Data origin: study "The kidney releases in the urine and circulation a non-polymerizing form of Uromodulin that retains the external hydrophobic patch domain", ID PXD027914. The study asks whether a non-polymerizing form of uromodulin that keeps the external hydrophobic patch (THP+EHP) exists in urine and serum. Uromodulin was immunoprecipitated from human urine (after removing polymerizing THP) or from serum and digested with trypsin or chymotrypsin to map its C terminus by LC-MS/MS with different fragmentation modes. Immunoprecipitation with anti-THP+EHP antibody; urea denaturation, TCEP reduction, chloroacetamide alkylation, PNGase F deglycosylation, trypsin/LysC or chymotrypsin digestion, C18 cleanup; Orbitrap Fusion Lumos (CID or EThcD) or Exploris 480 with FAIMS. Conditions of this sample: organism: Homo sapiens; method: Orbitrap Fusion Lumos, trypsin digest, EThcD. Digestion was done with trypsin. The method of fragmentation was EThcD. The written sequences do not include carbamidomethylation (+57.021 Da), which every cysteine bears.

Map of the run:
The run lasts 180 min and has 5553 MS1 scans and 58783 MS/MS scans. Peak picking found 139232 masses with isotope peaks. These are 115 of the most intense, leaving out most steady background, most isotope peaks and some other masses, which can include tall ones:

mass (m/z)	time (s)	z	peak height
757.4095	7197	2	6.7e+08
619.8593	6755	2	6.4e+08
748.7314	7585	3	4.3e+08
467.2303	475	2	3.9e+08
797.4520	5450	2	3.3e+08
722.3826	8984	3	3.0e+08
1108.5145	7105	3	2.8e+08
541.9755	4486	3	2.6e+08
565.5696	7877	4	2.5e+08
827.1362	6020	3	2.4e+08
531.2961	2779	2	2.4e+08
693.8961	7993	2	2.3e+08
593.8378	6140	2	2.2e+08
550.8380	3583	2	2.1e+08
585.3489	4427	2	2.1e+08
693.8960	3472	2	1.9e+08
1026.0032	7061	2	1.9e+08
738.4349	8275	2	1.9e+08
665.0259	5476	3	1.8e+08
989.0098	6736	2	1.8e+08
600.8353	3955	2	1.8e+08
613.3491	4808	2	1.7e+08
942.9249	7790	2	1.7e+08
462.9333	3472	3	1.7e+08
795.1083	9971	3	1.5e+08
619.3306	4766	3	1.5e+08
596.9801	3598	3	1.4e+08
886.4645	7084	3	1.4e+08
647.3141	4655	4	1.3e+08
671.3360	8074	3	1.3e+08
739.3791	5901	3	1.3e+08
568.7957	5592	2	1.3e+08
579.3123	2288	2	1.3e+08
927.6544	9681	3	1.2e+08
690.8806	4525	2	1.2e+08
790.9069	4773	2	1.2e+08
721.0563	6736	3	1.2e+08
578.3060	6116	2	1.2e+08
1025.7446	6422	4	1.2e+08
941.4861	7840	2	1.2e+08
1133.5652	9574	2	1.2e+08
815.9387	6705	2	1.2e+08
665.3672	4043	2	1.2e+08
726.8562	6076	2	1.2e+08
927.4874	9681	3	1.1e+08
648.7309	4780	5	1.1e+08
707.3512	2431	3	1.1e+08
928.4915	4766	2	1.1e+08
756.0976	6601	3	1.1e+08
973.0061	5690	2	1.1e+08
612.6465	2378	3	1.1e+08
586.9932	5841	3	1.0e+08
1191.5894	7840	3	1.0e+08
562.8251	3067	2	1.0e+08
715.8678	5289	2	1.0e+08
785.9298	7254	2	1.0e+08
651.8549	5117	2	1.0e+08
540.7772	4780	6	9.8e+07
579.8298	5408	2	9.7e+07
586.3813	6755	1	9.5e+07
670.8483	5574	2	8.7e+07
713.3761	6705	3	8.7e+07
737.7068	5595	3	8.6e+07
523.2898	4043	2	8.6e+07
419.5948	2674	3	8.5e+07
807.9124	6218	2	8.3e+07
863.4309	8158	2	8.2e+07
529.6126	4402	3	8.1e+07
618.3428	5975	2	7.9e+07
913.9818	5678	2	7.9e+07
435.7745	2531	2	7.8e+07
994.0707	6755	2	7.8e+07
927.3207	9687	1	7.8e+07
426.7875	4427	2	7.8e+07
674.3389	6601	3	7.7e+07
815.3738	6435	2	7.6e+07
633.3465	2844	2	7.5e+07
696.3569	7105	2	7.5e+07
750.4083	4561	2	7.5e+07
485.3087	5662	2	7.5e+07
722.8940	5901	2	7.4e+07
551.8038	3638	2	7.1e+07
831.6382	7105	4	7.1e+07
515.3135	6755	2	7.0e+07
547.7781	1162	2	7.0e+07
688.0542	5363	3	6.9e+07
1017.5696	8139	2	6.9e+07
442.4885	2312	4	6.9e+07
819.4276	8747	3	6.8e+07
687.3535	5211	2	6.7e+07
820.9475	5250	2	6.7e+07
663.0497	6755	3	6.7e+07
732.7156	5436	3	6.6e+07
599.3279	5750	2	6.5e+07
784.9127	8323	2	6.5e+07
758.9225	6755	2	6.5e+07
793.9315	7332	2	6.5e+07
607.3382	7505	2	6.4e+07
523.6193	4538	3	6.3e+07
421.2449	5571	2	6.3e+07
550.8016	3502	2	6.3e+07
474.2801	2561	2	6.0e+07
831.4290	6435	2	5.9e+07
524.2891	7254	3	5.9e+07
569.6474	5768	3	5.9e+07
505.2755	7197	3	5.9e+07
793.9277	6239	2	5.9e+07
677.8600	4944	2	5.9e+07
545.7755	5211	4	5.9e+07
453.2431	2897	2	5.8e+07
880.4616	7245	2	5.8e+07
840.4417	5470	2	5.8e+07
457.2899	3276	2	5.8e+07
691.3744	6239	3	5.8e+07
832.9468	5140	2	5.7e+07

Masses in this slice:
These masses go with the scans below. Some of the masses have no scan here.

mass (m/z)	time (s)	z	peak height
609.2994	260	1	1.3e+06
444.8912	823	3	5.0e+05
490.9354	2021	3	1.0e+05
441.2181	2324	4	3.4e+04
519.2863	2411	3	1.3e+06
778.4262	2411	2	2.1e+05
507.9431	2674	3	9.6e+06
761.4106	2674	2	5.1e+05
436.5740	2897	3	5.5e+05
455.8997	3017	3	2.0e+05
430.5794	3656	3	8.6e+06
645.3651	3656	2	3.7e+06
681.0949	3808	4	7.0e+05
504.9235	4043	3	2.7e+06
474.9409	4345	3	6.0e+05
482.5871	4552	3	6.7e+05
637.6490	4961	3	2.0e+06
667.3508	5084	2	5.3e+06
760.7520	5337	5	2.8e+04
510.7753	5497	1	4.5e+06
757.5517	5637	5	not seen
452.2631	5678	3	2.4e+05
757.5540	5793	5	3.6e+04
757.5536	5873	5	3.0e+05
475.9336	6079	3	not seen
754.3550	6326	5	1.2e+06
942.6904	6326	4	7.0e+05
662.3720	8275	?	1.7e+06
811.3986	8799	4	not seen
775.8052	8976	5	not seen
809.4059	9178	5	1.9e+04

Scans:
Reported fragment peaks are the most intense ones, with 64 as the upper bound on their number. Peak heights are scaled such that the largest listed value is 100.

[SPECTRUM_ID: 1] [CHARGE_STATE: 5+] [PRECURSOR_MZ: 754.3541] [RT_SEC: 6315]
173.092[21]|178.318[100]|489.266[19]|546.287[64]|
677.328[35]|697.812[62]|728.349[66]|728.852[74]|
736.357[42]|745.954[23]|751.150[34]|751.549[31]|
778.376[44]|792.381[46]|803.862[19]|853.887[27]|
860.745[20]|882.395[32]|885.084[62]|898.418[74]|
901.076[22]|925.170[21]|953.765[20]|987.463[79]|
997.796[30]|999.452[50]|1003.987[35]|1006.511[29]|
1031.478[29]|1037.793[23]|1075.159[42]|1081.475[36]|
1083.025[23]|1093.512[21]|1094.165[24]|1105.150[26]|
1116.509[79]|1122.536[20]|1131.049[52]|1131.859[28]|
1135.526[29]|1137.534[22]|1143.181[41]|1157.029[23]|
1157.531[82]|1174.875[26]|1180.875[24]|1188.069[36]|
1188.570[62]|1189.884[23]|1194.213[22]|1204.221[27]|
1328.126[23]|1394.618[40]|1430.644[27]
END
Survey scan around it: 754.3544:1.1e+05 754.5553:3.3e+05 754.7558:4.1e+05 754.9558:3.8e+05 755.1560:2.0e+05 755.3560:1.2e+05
Proposed peptide: TAGELGMTNSHFMNPTGLPNPEHYSSAHDMAILAR
Estimated probability: 0.99
Peak assignments: b2 at 173.092, c5 at 489.266, c6 at 546.287, c7 at 677.328, c13²⁺ at 697.812, z13²⁺ at 728.349, z13²⁺ 13C at 728.852, y13²⁺ at 736.357, c8 at 778.376, z22³⁺ at 792.381, c16²⁺ at 853.887, c17²⁺ at 882.395, z24³⁺ at 885.084, z16²⁺ at 898.418, c25³⁺ at 901.076, c27³⁺ at 953.765, c19²⁺ at 987.463, z27³⁺ at 997.796, c28³⁺ at 999.452, z28³⁺ at 1031.478, c29³⁺ at 1037.793, z29³⁺ at 1075.159, c30³⁺ at 1081.475, z30³⁺ at 1094.165, c31³⁺ at 1105.150, c11 at 1116.509, z21²⁺ at 1131.049, z31³⁺ at 1131.859, c22²⁺ at 1157.531, b33³⁺ at 1174.875, z22²⁺ at 1188.069, z22²⁺ 13C at 1188.570, c34³⁺ at 1204.221, c13 at 1394.618

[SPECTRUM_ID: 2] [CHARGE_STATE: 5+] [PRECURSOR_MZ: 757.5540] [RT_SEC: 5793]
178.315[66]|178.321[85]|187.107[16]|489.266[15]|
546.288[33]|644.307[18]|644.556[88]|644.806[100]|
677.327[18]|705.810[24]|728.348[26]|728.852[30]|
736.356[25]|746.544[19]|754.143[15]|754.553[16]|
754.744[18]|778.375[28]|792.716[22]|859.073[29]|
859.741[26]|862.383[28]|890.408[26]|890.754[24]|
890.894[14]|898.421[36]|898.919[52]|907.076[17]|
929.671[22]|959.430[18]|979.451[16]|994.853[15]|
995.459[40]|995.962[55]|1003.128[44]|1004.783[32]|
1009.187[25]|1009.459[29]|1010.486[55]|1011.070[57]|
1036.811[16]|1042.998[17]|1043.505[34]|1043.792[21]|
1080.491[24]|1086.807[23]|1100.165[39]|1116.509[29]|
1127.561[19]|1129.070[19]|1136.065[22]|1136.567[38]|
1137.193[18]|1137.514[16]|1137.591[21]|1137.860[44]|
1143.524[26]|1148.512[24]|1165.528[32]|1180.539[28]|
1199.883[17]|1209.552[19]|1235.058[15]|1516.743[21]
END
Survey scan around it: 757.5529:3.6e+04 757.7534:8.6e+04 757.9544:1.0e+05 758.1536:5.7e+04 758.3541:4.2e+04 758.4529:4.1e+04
Relative to scan 1, the neutral mass is about 16.00 Da heavier. The peaks in common include that scan's c5, c6, c7, c8, c11, y13²⁺, z13²⁺ and z16²⁺. Shifted by that mass, divided by the ion's charge: that scan's c13²⁺ to 705.810, c19²⁺ to 995.459, c22²⁺ to 1165.528, c28³⁺ to 1004.783, c30³⁺ to 1086.807.
Proposed peptide: TAGELGMTNSHFM[+15.9949]NPTGLPNPEHYSSAHDMAILAR
Estimated probability: 0.90
Peak assignments: c5 at 489.266, c6 at 546.288, c7 at 677.327, c13²⁺ at 705.810, z13²⁺ at 728.348, z13²⁺ 13C at 728.852, y13²⁺ at 736.356, parent-NH3⁵⁺ at 754.143, c8 at 778.375, z16²⁺ at 898.421, z16²⁺ 13C at 898.919, c10 at 979.451, c19²⁺ at 995.459, c19²⁺ 13C at 995.962, z27³⁺ at 1003.128, c28³⁺ at 1004.783, z28³⁺ at 1036.811, z29³⁺ at 1080.491, c30³⁺ at 1086.807, c11 at 1116.509, z31³⁺ at 1137.193, b22-NH3²⁺ at 1148.512, c22²⁺ at 1165.528, c34³⁺ at 1209.552

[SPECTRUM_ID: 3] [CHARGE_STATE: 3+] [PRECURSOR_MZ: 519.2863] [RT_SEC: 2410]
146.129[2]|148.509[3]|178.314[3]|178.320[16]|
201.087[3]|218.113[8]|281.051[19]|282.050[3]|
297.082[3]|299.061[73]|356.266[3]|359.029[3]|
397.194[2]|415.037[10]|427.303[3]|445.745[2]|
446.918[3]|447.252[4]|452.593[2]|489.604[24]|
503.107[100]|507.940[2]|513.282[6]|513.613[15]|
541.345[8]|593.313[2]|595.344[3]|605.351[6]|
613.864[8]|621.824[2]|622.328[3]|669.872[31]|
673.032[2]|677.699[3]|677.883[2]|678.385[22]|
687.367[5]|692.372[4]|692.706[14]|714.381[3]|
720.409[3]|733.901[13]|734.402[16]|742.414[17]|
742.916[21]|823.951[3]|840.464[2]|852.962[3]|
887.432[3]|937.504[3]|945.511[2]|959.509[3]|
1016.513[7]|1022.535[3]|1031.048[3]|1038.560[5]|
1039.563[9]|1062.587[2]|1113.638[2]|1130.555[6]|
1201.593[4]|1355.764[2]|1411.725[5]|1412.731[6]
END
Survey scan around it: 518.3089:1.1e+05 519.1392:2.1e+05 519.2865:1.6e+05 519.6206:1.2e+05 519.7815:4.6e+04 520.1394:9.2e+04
Proposed peptide: KIPANRVETSLEQA
Estimated probability: 0.99
Peak assignments: c1 at 146.129, y2-NH3 at 201.087, y2 at 218.113, c3 at 356.266, c4 at 427.303, parent-H2O³⁺ at 513.282, parent-NH3³⁺ at 513.613, c5 at 541.345, b11²⁺ at 605.351, c11²⁺ at 613.864, b12²⁺ at 669.872, c12²⁺ at 678.385, y13²⁺ at 714.381, b13²⁺ at 733.901, b13²⁺ 13C at 734.402, c13²⁺ at 742.414, c13²⁺ 13C at 742.916, z9 at 1016.513, c10 at 1113.638, z10 at 1130.555, z11 at 1201.593, c12 at 1355.764, z13 at 1411.725, z13+H at 1412.731

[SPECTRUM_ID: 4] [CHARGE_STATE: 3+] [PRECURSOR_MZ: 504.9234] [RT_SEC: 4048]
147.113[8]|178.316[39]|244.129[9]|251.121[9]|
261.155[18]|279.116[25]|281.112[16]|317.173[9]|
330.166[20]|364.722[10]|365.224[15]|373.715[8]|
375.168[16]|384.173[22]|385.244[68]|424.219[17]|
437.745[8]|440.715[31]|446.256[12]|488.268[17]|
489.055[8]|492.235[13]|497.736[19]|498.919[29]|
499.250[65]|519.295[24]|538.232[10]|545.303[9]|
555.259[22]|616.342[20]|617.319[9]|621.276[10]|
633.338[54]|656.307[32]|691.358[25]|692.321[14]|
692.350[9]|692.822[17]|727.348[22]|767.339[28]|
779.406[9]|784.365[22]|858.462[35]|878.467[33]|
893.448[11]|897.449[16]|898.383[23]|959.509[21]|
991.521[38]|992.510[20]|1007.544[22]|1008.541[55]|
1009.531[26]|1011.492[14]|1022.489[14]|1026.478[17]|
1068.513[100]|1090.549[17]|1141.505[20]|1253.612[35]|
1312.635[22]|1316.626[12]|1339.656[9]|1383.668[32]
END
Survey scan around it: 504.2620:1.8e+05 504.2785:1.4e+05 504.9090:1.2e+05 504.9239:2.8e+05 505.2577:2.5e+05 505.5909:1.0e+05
Proposed peptide: DKYMTQLNGMIAK
Estimated probability: 0.99
Peak assignments: y1 at 147.113, b2 at 244.129, c2 at 261.155, y6²⁺ at 317.173, y7²⁺ at 373.715, b6-H2O²⁺ at 375.168, b6²⁺ at 384.173, c3 at 424.219, y8²⁺ at 437.745, b7²⁺ at 440.715, z4 at 446.256, y9²⁺ at 488.268, b8²⁺ at 497.736, parent-H2O³⁺ at 498.919, parent-NH3³⁺ at 499.250, y5 at 519.295, b4 at 538.232, c4 at 555.259, z6 at 617.319, y6 at 633.338, c5 at 656.307, z12²⁺ at 691.358, b6 at 767.339, c6 at 784.365, z8 at 858.462, c7 at 897.449, z9 at 959.509, c8 at 1011.492, c9 at 1068.513, z10 at 1090.549, z11 at 1253.612, c11 at 1312.635, c12 at 1383.668

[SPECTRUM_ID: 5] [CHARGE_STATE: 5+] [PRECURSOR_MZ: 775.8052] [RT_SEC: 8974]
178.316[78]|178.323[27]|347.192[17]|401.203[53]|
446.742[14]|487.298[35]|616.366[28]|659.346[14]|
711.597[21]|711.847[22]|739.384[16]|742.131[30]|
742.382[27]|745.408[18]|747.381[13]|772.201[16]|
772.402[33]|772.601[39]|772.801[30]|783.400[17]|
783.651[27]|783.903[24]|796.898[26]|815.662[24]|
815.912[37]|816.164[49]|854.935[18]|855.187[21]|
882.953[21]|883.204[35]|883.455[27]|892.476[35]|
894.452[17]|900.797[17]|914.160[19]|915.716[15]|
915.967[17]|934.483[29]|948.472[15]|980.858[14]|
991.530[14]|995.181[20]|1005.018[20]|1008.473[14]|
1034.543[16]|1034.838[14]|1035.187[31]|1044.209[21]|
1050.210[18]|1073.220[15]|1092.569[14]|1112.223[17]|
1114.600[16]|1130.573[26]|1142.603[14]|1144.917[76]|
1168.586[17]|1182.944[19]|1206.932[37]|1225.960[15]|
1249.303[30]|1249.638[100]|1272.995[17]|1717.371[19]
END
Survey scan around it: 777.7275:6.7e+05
Proposed peptide: LKNNDGSFDELKVDGVFIAIGHTPNTSLFEGVLEAK
Estimated probability: 0.90
Peak assignments: y3 at 347.192, y8²⁺ at 446.742, c4 at 487.298, y6 at 616.366, c6 at 659.346, c13²⁺ at 739.384, y7 at 745.408, parent-H2O⁵⁺ at 772.201, parent-NH3⁵⁺ at 772.402, parent-NH3⁵⁺ 13C at 772.601, parent-NH3⁵⁺ 13C2 at 772.801, c14²⁺ at 796.898, y8 at 892.476, z18²⁺ at 934.483, c17²⁺ at 948.472, b28³⁺ at 995.181, c18²⁺ at 1005.018, c9 at 1008.473, z30³⁺ at 1073.220, z32³⁺ at 1130.573, z22²⁺ at 1142.603, c32³⁺ at 1144.917, z33³⁺ at 1168.586, c35³⁺ at 1249.303, c35³⁺ 13C at 1249.638

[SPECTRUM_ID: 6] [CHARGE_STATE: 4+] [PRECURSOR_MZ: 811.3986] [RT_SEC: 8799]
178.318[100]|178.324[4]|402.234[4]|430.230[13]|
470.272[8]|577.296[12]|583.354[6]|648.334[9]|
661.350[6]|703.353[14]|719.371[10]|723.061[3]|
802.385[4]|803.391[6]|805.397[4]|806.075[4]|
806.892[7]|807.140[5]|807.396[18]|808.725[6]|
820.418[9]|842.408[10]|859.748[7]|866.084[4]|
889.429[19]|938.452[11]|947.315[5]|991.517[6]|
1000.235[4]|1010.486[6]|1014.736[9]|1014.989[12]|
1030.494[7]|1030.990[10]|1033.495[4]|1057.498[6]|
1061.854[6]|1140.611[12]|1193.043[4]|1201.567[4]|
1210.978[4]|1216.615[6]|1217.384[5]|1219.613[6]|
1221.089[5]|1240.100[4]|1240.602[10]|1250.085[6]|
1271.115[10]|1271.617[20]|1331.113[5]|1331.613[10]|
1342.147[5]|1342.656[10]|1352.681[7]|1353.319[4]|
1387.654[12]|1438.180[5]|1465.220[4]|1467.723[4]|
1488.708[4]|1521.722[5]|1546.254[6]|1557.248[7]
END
Proposed peptide: HLTTIYISHGDPDYYFGLDTLTAAFPDAK
Estimated probability: 0.98
Peak assignments: y4 at 430.230, c4 at 470.272, y5 at 577.296, c5 at 583.354, y6 at 648.334, z7 at 703.353, y7 at 719.371, y8-NH3 at 803.391, parent-H2O⁴⁺ at 806.892, parent-NH3⁴⁺ at 807.140, parent-NH3⁴⁺ 13C at 807.396, y8 at 820.418, b24³⁺ at 889.429, b25³⁺ at 938.452, z28³⁺ at 1030.494, c10 at 1140.611, z22²⁺ at 1193.043, c22²⁺ at 1271.115, c22²⁺ 13C at 1271.617, z24²⁺ at 1331.113, z24²⁺ 13C at 1331.613, c24²⁺ at 1342.147, c24²⁺ 13C at 1342.656, c12 at 1352.681, z25²⁺ at 1387.654, z26²⁺ at 1438.180, c13 at 1467.723, z27²⁺ at 1488.708, c27²⁺ at 1521.722, c28²⁺ at 1557.248

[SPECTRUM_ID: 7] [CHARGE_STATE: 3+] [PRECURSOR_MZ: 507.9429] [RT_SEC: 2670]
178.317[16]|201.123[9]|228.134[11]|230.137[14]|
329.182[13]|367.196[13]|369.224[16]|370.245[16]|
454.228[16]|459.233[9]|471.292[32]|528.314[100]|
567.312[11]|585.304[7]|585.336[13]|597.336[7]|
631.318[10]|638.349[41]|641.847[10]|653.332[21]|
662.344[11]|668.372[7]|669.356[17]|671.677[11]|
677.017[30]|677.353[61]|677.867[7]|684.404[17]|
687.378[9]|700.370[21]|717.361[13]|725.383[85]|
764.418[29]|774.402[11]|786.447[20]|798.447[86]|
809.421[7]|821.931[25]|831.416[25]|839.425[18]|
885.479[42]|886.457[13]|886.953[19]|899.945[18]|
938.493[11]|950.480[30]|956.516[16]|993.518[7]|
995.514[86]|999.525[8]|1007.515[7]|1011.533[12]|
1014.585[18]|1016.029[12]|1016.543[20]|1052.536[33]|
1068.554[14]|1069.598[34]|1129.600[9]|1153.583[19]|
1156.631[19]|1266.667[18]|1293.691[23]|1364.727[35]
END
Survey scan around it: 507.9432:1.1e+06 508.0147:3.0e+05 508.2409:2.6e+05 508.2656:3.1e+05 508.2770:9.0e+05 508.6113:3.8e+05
Proposed peptide: APALTGGVNSAISHAR
Estimated probability: 0.99
Peak assignments: int. IS at 201.123, z2 at 230.137, int. LTGG at 329.182, z3 at 367.196, c4 at 370.245, z4 at 454.228, c5 at 471.292, c6 at 528.314, z5 at 567.312, y12²⁺ at 585.304, c7 at 585.336, z6 at 638.349, y13²⁺ at 641.847, z14²⁺ at 669.356, c8 at 684.404, z7 at 725.383, c9 at 798.447, z8 at 839.425, c10 at 885.479, z9 at 938.493, c11 at 956.516, y10-H2O at 993.518, z10 at 995.514, y10 at 1011.533, z11 at 1052.536, y11 at 1068.554, c12 at 1069.598, z12 at 1153.583, c13 at 1156.631, z13 at 1266.667, c14 at 1293.691, c15 at 1364.727

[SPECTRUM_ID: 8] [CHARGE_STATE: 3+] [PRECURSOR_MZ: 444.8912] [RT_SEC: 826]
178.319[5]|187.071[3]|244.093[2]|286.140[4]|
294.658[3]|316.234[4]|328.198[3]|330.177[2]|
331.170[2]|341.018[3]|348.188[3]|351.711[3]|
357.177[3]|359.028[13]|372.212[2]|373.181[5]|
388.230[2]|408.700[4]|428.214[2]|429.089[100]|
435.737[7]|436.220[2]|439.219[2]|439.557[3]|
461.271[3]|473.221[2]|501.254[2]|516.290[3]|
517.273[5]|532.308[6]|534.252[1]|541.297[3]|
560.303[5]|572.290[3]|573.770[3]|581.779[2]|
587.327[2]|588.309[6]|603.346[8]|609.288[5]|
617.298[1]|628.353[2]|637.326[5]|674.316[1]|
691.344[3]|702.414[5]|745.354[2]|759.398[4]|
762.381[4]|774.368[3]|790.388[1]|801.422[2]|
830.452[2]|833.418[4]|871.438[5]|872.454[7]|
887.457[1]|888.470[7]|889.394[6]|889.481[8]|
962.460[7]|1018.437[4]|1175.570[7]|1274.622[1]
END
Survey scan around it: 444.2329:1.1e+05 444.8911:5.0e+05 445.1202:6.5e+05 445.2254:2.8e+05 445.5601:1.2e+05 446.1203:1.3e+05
Proposed peptide: VAKEDMAAENVR
Estimated probability: 0.99
Peak assignments: y5²⁺ at 294.658, c3 at 316.234, y6²⁺ at 330.177, z3 at 372.212, b7²⁺ at 373.181, y3 at 388.230, b8²⁺ at 408.700, parent-NH3³⁺ at 439.219, b9²⁺ at 473.221, z4 at 501.254, y4 at 517.273, c5 at 560.303, z5 at 572.290, z10²⁺ at 573.770, y10²⁺ at 581.779, y5 at 588.309, z11²⁺ at 609.288, y11²⁺ at 617.298, b6 at 674.316, c6 at 691.344, b7 at 745.354, c7 at 762.381, z7 at 774.368, y7 at 790.388, c8 at 833.418, z8 at 889.394, c9 at 962.460, z9 at 1018.437, c11 at 1175.570
Another precursor seems to contribute: ADVAAISNK/2 at m/z 444.74, with b2 at 187.071, b3 at 286.140, y3 at 348.188, b4 at 357.177, b5 at 428.214, y4 at 461.271, y5 at 532.308, b6 at 541.297, y6 at 603.346, y7 at 702.414

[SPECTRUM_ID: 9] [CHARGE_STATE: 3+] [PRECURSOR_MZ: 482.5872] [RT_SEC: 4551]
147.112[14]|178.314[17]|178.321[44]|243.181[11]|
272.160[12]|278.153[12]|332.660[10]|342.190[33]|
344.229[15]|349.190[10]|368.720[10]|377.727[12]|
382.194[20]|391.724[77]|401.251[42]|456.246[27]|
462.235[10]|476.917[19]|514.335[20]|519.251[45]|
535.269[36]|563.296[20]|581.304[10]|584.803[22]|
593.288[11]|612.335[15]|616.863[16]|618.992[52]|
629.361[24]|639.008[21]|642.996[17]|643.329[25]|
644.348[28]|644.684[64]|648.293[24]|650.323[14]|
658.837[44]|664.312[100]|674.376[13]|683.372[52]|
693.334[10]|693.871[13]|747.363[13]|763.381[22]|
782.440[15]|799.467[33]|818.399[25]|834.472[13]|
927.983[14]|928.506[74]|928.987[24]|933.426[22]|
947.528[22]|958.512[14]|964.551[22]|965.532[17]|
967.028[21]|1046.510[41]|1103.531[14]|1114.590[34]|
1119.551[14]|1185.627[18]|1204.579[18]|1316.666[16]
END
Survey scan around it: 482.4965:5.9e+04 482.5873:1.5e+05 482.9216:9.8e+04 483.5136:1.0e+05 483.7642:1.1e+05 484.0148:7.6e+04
Proposed peptide: KPTGLDAVEWAMK
Estimated probability: 0.99
Peak assignments: y1 at 147.112, c2 at 243.181, int. TGL at 272.160, y2 at 278.153, y5²⁺ at 332.660, b7²⁺ at 342.190, c3 at 344.229, y3 at 349.190, y6²⁺ at 382.194, b8²⁺ at 391.724, c4 at 401.251, b9²⁺ at 456.246, c5 at 514.335, z4 at 519.251, y4 at 535.269, b11²⁺ at 584.803, b6 at 612.335, c6 at 629.361, z5 at 648.293, b12²⁺ at 650.323, c12²⁺ at 658.837, y5 at 664.312, b7 at 683.372, z6 at 747.363, y6 at 763.381, b8 at 782.440, c8 at 799.467, z7 at 818.399, c9 at 928.506, z8 at 933.426, z9 at 1046.510, z10 at 1103.531, c10 at 1114.590, y10 at 1119.551, c11 at 1185.627, z11 at 1204.579, c12 at 1316.666

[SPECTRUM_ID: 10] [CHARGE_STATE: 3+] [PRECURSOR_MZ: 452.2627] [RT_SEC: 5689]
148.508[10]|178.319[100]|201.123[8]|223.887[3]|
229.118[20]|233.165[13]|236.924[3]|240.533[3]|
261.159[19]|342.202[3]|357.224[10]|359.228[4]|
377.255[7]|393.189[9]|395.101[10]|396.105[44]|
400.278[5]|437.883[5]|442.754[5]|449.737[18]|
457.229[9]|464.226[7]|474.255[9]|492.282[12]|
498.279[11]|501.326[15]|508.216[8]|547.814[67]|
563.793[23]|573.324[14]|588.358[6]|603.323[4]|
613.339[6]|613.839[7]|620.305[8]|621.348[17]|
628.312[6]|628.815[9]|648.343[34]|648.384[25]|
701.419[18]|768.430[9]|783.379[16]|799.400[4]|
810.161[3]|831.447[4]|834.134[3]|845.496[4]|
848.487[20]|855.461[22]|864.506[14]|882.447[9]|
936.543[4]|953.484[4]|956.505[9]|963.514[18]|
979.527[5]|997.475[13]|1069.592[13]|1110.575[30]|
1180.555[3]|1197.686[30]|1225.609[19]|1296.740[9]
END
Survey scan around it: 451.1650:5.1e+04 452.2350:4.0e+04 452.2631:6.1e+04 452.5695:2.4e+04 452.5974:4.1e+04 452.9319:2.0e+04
Proposed peptide: LFVDYLSTLKR
Estimated probability: 0.99
Peak assignments: a2 at 233.165, b2 at 261.159, c3 at 377.255, z3 at 400.278, c4 at 492.282, y8²⁺ at 498.279, z4 at 501.326, y9²⁺ at 547.814, z5 at 588.358, z10²⁺ at 613.339, z10²⁺ 13C at 613.839, b5-H2O at 620.305, y10²⁺ at 621.348, c6 at 768.430, c7 at 855.461, z7 at 864.506, c8 at 956.505, z8 at 979.527, c9 at 1069.592, c10 at 1197.686

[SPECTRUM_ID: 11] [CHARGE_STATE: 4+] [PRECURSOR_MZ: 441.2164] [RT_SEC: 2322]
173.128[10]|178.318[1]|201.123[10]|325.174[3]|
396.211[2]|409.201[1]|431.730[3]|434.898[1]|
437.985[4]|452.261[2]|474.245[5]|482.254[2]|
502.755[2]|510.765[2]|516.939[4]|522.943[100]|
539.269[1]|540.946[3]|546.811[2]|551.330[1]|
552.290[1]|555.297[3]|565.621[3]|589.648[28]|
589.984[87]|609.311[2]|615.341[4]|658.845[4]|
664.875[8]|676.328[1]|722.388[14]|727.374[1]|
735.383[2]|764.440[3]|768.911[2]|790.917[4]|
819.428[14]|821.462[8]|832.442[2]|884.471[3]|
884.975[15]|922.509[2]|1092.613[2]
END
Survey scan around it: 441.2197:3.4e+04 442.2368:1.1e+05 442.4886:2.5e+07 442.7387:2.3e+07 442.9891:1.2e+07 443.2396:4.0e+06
Proposed peptide: LSGHCLMTLTGCAGVGK
Estimated probability: 0.90
Peak assignments: a2 at 173.128, b2 at 201.123, y9²⁺ at 431.730, z10²⁺ at 474.245, y10²⁺ at 482.254, z13²⁺ at 676.328

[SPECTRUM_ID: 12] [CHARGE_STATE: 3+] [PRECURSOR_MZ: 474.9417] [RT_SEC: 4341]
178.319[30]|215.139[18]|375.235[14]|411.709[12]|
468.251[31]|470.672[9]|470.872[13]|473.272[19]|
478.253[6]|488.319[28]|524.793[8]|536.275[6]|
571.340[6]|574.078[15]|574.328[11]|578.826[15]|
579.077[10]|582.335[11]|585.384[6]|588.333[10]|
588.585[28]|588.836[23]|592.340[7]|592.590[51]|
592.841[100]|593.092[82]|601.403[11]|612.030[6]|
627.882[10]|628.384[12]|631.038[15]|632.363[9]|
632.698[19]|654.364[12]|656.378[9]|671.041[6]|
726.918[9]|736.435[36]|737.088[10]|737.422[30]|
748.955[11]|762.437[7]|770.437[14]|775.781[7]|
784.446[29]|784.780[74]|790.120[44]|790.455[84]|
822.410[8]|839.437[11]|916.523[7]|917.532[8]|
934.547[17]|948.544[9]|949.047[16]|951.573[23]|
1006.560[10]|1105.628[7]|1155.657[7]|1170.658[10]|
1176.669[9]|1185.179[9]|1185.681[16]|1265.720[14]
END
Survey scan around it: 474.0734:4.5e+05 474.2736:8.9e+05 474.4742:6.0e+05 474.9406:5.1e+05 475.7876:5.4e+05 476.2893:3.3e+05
Proposed peptide: VHNLTEQLISLR
Estimated probability: 0.90
Peak assignments: y3 at 375.235, b7²⁺ at 411.709, b8²⁺ at 468.251, y4 at 488.319, b9²⁺ at 524.793, c5 at 582.335, z5 at 585.384, y5 at 601.403, z11²⁺ at 654.364, b7 at 822.410, c7 at 839.437, z10 at 1170.658, c11 at 1265.720

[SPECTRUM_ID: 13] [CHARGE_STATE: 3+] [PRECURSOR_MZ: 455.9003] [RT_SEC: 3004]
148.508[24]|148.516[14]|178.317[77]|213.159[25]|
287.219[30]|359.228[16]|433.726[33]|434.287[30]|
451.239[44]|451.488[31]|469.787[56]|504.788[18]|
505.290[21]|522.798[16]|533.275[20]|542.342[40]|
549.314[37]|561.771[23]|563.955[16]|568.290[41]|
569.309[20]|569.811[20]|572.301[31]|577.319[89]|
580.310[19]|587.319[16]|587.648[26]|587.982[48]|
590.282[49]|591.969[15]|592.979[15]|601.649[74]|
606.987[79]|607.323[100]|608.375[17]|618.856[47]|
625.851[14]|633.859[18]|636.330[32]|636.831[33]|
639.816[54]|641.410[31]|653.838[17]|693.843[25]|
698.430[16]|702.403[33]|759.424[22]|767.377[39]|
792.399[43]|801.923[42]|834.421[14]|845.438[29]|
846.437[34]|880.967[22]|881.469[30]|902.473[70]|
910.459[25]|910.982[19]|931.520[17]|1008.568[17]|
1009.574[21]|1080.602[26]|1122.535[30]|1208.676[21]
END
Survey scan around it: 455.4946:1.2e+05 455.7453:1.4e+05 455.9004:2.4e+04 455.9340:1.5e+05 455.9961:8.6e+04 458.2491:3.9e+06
Proposed peptide: not identified

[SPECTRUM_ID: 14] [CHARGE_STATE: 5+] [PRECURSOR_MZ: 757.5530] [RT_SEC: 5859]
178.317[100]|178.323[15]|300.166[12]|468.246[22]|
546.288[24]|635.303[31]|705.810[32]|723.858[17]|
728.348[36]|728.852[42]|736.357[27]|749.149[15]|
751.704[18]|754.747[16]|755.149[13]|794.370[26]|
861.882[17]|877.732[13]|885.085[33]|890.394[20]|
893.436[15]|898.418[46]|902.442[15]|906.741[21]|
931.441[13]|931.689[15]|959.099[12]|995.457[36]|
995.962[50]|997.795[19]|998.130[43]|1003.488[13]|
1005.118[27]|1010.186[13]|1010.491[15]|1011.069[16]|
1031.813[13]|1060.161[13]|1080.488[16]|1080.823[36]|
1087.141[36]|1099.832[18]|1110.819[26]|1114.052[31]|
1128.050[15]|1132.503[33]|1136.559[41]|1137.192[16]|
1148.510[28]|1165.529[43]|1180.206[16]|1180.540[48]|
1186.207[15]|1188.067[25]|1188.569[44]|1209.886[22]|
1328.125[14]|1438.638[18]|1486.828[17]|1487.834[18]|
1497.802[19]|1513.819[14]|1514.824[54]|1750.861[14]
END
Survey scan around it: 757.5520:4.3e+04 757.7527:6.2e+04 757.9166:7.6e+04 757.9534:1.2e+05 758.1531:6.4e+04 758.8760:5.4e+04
Same precursor as scan 2. A modification may sit on another residue here, which would move the fragments between the two sites. Shared peaks include that scan's c6, c13²⁺, c22²⁺, y13²⁺, z13²⁺, z16²⁺, z29³⁺ and z31³⁺.
Proposed peptide: TAGELGM[+15.9949]TNSHFMNPTGLPNPEHYSSAHDMAILAR
Estimated probability: 0.90
Peak assignments: c6 at 546.288, c13²⁺ at 705.810, z13²⁺ at 728.348, z13²⁺ 13C at 728.852, y13²⁺ at 736.357, c8 at 794.370, c16²⁺ at 861.882, z24³⁺ at 885.085, c17²⁺ at 890.394, z16²⁺ at 898.418, c27³⁺ at 959.099, z27³⁺ at 997.795, z27³⁺ 13C at 998.130, z18²⁺ at 1003.488, z29³⁺ at 1080.488, z29³⁺ 13C at 1080.823, c11 at 1132.503, z31³⁺ at 1137.192, b22-NH3²⁺ at 1148.510, c22²⁺ at 1165.529, b33³⁺ at 1180.206, b33³⁺ 13C at 1180.540, z22²⁺ at 1188.067, z22²⁺ 13C at 1188.569

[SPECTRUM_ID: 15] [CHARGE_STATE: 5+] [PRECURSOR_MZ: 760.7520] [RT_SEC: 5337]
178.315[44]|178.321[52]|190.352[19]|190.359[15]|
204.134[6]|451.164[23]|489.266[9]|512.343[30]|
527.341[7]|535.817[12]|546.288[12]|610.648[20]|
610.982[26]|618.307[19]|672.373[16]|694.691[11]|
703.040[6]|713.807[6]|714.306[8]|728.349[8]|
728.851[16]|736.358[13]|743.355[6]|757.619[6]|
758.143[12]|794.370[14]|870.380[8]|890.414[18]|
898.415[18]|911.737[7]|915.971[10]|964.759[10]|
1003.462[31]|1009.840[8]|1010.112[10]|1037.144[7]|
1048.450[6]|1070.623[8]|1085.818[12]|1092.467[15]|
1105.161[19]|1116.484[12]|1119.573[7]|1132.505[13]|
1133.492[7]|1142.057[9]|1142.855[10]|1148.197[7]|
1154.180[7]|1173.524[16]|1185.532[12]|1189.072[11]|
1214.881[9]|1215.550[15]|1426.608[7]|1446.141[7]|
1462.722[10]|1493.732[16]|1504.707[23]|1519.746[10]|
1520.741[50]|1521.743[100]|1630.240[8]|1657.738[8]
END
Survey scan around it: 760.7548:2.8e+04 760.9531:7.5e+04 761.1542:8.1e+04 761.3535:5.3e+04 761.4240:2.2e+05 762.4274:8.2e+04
Relative to scan 2, the neutral mass is about 15.99 Da heavier. Recurring here: that scan's c5, c6, y13²⁺, z13²⁺ and z16²⁺. Shifted by that mass, divided by the ion's charge: scan 2's c8 to 794.370, c11 to 1132.505, c13²⁺ to 713.807, c19²⁺ to 1003.462, c22²⁺ to 1173.524.
Proposed peptide: TAGELGM[+15.9949]TNSHFM[+15.9949]NPTGLPNPEHYSSAHDMAILAR
Estimated probability: 0.90
Peak assignments: c5 at 489.266, z5 at 527.341, c6 at 546.288, c13²⁺ at 713.807, c13²⁺ 13C at 714.306, z13²⁺ at 728.349, y13²⁺ at 736.358, c8 at 794.370, z24³⁺ at 890.414, z16²⁺ at 898.415, c25³⁺ at 911.737, c19²⁺ at 1003.462, c28³⁺ at 1010.112, c29³⁺ at 1048.450, z29³⁺ at 1085.818, c11 at 1132.505, c22²⁺ at 1173.524, b33³⁺ at 1185.532, c34³⁺ at 1214.881, c13 at 1426.608, c27²⁺ at 1446.141

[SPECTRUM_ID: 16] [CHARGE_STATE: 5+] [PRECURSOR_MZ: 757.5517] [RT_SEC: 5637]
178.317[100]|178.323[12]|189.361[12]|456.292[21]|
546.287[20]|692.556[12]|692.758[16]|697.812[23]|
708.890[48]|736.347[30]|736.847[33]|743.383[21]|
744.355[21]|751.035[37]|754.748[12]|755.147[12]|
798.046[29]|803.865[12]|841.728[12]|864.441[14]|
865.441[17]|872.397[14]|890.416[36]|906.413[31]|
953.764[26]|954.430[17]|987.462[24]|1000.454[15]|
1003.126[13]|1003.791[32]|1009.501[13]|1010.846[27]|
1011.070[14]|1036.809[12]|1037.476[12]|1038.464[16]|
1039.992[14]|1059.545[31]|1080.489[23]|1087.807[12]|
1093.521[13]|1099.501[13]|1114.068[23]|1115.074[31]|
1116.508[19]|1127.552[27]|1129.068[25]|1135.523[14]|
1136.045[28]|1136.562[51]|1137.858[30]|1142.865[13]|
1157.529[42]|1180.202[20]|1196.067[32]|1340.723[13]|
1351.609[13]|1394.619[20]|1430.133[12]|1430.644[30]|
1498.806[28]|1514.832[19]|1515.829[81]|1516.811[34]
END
Same precursor as scan 14, but 4 min earlier. A modification may sit on another residue here, which would move the fragments between the two sites. Recurring here: scan 14's b33³⁺, c6 and z29³⁺.
Proposed peptide: TAGELGMTNSHFMNPTGLPNPEHYSSAHDM[+15.9949]AILAR
Estimated probability: 0.90
Peak assignments: c6 at 546.287, c13²⁺ at 697.812, z13²⁺ at 736.347, z13²⁺ 13C at 736.847, y13²⁺ at 744.355, z24³⁺ at 890.416, z16²⁺ at 906.413, c27³⁺ at 953.764, y17-NH3²⁺ at 954.430, c19²⁺ at 987.462, z27³⁺ at 1003.126, z28³⁺ at 1036.809, z19²⁺ at 1039.992, z29³⁺ at 1080.489, c11 at 1116.508, c22²⁺ at 1157.529, b33³⁺ at 1180.202, z22²⁺ at 1196.067, c13 at 1394.619, c27²⁺ at 1430.133, c27²⁺ 13C at 1430.644

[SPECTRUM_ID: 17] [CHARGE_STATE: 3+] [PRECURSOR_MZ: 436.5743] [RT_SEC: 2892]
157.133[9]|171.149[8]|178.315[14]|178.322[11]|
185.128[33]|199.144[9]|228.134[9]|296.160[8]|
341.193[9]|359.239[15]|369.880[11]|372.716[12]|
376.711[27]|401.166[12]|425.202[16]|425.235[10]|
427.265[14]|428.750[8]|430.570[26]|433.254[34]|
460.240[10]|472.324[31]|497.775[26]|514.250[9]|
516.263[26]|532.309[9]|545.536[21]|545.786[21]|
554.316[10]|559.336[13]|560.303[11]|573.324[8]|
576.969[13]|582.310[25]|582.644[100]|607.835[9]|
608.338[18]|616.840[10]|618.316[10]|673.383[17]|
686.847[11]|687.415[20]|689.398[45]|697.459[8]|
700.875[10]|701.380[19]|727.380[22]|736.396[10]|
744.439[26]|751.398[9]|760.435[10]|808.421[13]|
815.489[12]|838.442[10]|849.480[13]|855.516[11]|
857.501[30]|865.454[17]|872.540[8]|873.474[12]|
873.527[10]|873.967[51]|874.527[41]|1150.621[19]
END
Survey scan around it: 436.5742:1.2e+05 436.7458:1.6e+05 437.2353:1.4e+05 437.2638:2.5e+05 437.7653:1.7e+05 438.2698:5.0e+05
Proposed peptide: EALELAGHVNVR
Estimated probability: 0.75
Close rivals: EALEIAGHVNVR (prob. 0.25)
Peak assignments (best match): b3-H2O at 296.160, y6²⁺ at 341.193, y10³⁺ at 369.880, y7²⁺ at 376.711, b4-H2O at 425.202, parent-H2O³⁺ at 430.570, y8²⁺ at 433.254, c4 at 460.240, y9²⁺ at 497.775, y10²⁺ at 554.316, c5 at 573.324, z5 at 608.338, c7 at 701.380, z7 at 736.396, c8 at 838.442, z8 at 849.480, c11 at 1150.621

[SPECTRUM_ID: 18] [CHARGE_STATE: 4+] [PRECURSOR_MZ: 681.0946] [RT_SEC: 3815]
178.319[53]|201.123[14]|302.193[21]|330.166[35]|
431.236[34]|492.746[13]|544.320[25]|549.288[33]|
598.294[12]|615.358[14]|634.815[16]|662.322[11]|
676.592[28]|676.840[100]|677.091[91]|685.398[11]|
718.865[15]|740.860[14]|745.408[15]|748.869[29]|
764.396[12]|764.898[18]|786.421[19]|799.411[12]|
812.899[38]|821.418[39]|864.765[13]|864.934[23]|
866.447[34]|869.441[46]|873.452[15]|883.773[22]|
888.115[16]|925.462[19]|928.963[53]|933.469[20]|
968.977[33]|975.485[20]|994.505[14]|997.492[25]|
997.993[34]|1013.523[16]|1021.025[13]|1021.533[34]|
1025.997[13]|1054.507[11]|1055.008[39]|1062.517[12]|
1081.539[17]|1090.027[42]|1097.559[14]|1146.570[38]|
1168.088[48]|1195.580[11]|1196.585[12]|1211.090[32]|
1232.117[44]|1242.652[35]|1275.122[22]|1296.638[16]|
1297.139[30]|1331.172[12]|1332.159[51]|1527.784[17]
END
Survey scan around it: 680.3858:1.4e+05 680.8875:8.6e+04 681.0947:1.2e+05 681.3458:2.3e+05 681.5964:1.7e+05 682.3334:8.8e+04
Proposed peptide: RQELAGNSQLQDLGNSQHDLIQEK
Estimated probability: 0.99
Peak assignments: c2 at 302.193, c3 at 431.236, b9²⁺ at 492.746, c4 at 544.320, b10²⁺ at 549.288, z10²⁺ at 598.294, c5 at 615.358, y11²⁺ at 634.815, b12-NH3²⁺ at 662.322, parent-H2O⁴⁺ at 676.592, parent-NH3⁴⁺ at 676.840, parent-NH3⁴⁺ 13C at 677.091, b13-NH3²⁺ at 718.865, z13²⁺ at 740.860, y6 at 745.408, y13²⁺ at 748.869, c14²⁺ at 764.396, c14²⁺ 13C at 764.898, c7 at 786.421, b15²⁺ at 812.899, c15²⁺ at 821.418, c23³⁺ at 864.765, c16²⁺ at 864.934, z7 at 866.447, y15²⁺ at 869.441, c8 at 873.452, z16²⁺ at 925.462, c17²⁺ at 928.963, y16²⁺ at 933.469, z17²⁺ at 968.977, z8 at 994.505, c18²⁺ at 997.492, c18²⁺ 13C at 997.993, z18²⁺ at 1025.997, z19²⁺ at 1054.507, c19²⁺ at 1055.008, y19²⁺ at 1062.517, z9 at 1081.539, z20²⁺ at 1090.027, b10 at 1097.559, z21²⁺ at 1146.570, c21²⁺ at 1168.088, z10 at 1195.580, z10+H at 1196.585, z22²⁺ at 1211.090, c22²⁺ at 1232.117, c11 at 1242.652, z23²⁺ at 1275.122, c23²⁺ at 1296.638, c23²⁺ 13C at 1297.139, c14 at 1527.784

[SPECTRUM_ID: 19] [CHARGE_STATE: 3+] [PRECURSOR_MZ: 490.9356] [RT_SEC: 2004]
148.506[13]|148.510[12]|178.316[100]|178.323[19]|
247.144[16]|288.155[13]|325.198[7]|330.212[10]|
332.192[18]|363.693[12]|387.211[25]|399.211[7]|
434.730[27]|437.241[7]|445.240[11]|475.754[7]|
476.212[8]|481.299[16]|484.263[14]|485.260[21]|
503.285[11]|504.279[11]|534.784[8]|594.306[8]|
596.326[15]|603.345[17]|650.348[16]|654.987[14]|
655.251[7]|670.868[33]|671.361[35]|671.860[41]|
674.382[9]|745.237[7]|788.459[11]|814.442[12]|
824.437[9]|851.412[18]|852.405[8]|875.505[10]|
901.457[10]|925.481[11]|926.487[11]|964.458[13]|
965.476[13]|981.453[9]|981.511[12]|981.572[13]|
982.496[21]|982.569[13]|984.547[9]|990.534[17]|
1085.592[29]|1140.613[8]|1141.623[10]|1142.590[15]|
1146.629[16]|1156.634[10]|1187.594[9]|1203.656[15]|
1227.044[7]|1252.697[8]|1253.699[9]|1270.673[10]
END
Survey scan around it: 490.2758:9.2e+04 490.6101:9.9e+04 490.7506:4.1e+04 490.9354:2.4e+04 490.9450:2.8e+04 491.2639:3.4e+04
Proposed peptide: no confident match

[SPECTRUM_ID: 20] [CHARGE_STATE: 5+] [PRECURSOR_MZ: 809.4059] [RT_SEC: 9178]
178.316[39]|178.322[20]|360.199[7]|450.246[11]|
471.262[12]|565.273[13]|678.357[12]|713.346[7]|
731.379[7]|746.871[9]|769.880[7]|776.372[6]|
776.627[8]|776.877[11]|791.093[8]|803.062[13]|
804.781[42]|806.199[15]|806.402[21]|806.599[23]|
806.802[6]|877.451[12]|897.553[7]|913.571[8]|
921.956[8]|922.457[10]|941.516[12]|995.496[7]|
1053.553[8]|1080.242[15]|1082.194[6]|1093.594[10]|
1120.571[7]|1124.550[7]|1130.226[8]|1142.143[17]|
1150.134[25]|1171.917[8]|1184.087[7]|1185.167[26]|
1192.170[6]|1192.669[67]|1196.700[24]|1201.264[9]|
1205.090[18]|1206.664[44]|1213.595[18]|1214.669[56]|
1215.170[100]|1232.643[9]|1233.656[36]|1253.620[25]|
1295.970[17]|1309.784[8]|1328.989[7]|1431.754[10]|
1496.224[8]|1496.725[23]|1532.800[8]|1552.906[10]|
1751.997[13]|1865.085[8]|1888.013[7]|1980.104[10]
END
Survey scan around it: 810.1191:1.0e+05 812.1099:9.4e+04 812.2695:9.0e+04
Proposed peptide: FAAHSAVVDMQHLNSLTEANPLVMSFYQPLGQVSGQR
Estimated probability: 0.90
Peak assignments: y3 at 360.199, y9²⁺ at 471.262, y7 at 731.379, c14²⁺ at 769.880, y9 at 941.516, z10 at 1053.553, z29³⁺ at 1082.194, z32³⁺ at 1171.917, y11 at 1232.643, z23²⁺ at 1253.620, c36³⁺ at 1295.970, c27²⁺ at 1496.224, c27²⁺ 13C at 1496.725

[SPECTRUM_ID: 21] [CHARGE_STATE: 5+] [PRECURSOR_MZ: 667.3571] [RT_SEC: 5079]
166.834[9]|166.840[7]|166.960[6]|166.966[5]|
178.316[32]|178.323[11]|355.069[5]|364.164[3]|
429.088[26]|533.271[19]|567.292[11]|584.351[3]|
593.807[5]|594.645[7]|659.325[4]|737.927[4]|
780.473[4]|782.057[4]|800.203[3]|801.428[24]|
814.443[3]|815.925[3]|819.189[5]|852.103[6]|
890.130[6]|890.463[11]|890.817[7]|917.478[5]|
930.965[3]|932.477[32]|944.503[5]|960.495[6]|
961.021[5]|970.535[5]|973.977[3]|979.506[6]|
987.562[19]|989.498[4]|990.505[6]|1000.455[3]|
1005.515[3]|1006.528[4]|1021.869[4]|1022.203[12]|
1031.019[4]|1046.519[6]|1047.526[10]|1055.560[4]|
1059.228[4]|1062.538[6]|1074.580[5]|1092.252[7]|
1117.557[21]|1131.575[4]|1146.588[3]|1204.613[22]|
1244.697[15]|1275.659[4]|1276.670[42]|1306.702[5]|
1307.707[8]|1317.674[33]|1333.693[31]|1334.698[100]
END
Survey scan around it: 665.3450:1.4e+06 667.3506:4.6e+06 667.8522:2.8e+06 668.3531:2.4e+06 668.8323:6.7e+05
Proposed peptide: no confident match
Some peaks fit a peptide that may have been co-isolated: SIAGGFPLAGVCGK/2 at m/z 667.35, with y3 at 364.164, b6 at 533.271, y8 at 801.428, b9 at 814.443, b11 at 970.535, y10 at 1005.515, y11 at 1062.538

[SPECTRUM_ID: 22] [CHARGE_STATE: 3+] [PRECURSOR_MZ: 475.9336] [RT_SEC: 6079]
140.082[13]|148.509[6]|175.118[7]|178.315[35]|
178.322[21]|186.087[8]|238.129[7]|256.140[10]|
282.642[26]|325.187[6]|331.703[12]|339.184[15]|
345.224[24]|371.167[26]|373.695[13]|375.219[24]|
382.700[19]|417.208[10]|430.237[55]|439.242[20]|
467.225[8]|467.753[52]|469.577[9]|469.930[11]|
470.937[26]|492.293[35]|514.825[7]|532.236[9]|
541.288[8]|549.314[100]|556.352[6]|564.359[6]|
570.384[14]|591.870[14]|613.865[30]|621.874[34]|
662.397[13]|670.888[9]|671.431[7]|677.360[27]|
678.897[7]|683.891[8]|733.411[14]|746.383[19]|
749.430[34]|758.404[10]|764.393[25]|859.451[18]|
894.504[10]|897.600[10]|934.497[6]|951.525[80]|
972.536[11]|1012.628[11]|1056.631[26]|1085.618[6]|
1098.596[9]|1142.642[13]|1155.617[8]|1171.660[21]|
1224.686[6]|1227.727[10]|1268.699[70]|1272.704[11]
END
Proposed peptide: HTDLPISIGFGIR
Estimated probability: 0.99
Peak assignments: y1 at 175.118, c3²⁺ at 186.087, c2 at 256.140, b5²⁺ at 282.642, y6²⁺ at 331.703, b6²⁺ at 339.184, y3 at 345.224, c3 at 371.167, b7-H2O²⁺ at 373.695, y7²⁺ at 375.219, b7²⁺ at 382.700, b8-H2O²⁺ at 430.237, b8²⁺ at 439.242, b4 at 467.225, b9²⁺ at 467.753, parent-H2O³⁺ at 469.930, y4 at 492.293, b10²⁺ at 541.288, y5 at 549.314, y6 at 662.397, b6 at 677.360, z7 at 733.411, b7-H2O at 746.383, y7 at 749.430, b7 at 764.393, c8 at 894.504, b9 at 934.497, c9 at 951.525, z10 at 1056.631, c10 at 1098.596, c11 at 1155.617, z11 at 1171.660, c12 at 1268.699, z12 at 1272.704

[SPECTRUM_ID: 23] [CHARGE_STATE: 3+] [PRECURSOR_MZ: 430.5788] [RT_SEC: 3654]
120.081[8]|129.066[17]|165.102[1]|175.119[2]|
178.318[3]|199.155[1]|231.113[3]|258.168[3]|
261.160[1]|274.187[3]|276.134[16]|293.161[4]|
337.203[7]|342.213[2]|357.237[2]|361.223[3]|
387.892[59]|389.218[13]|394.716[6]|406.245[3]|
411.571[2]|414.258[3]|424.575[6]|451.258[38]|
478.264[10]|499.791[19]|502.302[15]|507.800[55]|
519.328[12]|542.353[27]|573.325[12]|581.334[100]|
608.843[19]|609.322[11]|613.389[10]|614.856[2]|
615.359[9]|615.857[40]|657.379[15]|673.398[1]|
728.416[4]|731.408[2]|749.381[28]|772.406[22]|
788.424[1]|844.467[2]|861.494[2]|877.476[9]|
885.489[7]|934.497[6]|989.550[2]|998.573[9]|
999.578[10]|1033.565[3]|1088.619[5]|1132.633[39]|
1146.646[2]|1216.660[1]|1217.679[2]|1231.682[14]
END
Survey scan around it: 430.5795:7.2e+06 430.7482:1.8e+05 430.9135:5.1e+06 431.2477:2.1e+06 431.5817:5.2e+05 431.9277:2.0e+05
Proposed peptide: GAFLIDDKGVVR
Estimated probability: 0.99
Peak assignments: immonium F at 120.081, b2 at 129.066, y1 at 175.119, z2 at 258.168, int. FL at 261.160, y2 at 274.187, b3 at 276.134, c3 at 293.161, y6²⁺ at 337.203, z3 at 357.237, a4 at 361.223, y10³⁺ at 387.892, b4 at 389.218, y7²⁺ at 394.716, c4 at 406.245, y11³⁺ at 411.571, z4 at 414.258, parent-H2O³⁺ at 424.575, y8²⁺ at 451.258, z9²⁺ at 499.791, b5 at 502.302, y9²⁺ at 507.800, c5 at 519.328, z5 at 542.353, z10²⁺ at 573.325, y10²⁺ at 581.334, z11²⁺ at 608.843, z6 at 657.379, y6 at 673.398, c7 at 749.381, z7 at 772.406, y7 at 788.424, c8 at 877.476, z8 at 885.489, c9 at 934.497, z9 at 998.573, z9+H at 999.578, c10 at 1033.565, c11 at 1132.633, z10+H at 1146.646

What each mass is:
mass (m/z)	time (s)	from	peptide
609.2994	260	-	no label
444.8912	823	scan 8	VAKEDMAAENVR
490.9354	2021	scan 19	no label
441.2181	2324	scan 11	LSGHCLMTLTGCAGVGK
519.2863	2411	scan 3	KIPANRVETSLEQA
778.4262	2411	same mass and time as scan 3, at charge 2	KIPANRVETSLEQA
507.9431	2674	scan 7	APALTGGVNSAISHAR
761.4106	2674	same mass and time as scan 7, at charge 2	APALTGGVNSAISHAR
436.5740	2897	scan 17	EALELAGHVNVR (I or L uncertain)
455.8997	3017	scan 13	no label
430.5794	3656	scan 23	GAFLIDDKGVVR
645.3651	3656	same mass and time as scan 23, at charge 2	GAFLIDDKGVVR
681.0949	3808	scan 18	RQELAGNSQLQDLGNSQHDLIQEK
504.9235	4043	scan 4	DKYMTQLNGMIAK
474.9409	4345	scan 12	VHNLTEQLISLR
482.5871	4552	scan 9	KPTGLDAVEWAMK
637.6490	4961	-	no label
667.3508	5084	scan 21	no label
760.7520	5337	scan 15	TAGELGM[+15.9949]TNSHFM[+15.9949]NPTGLPNPEHYSSAHDMAILAR
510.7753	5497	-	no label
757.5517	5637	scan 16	TAGELGMTNSHFMNPTGLPNPEHYSSAHDM[+15.9949]AILAR
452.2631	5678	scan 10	LFVDYLSTLKR
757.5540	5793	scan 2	TAGELGMTNSHFM[+15.9949]NPTGLPNPEHYSSAHDMAILAR
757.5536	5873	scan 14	TAGELGM[+15.9949]TNSHFMNPTGLPNPEHYSSAHDMAILAR
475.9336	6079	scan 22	HTDLPISIGFGIR
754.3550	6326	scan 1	TAGELGMTNSHFMNPTGLPNPEHYSSAHDMAILAR
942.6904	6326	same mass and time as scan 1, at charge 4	TAGELGMTNSHFMNPTGLPNPEHYSSAHDMAILAR
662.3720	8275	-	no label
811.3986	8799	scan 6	HLTTIYISHGDPDYYFGLDTLTAAFPDAK
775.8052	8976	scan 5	LKNNDGSFDELKVDGVFIAIGHTPNTSLFEGVLEAK
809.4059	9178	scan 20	FAAHSAVVDMQHLNSLTEANPLVMSFYQPLGQVSGQR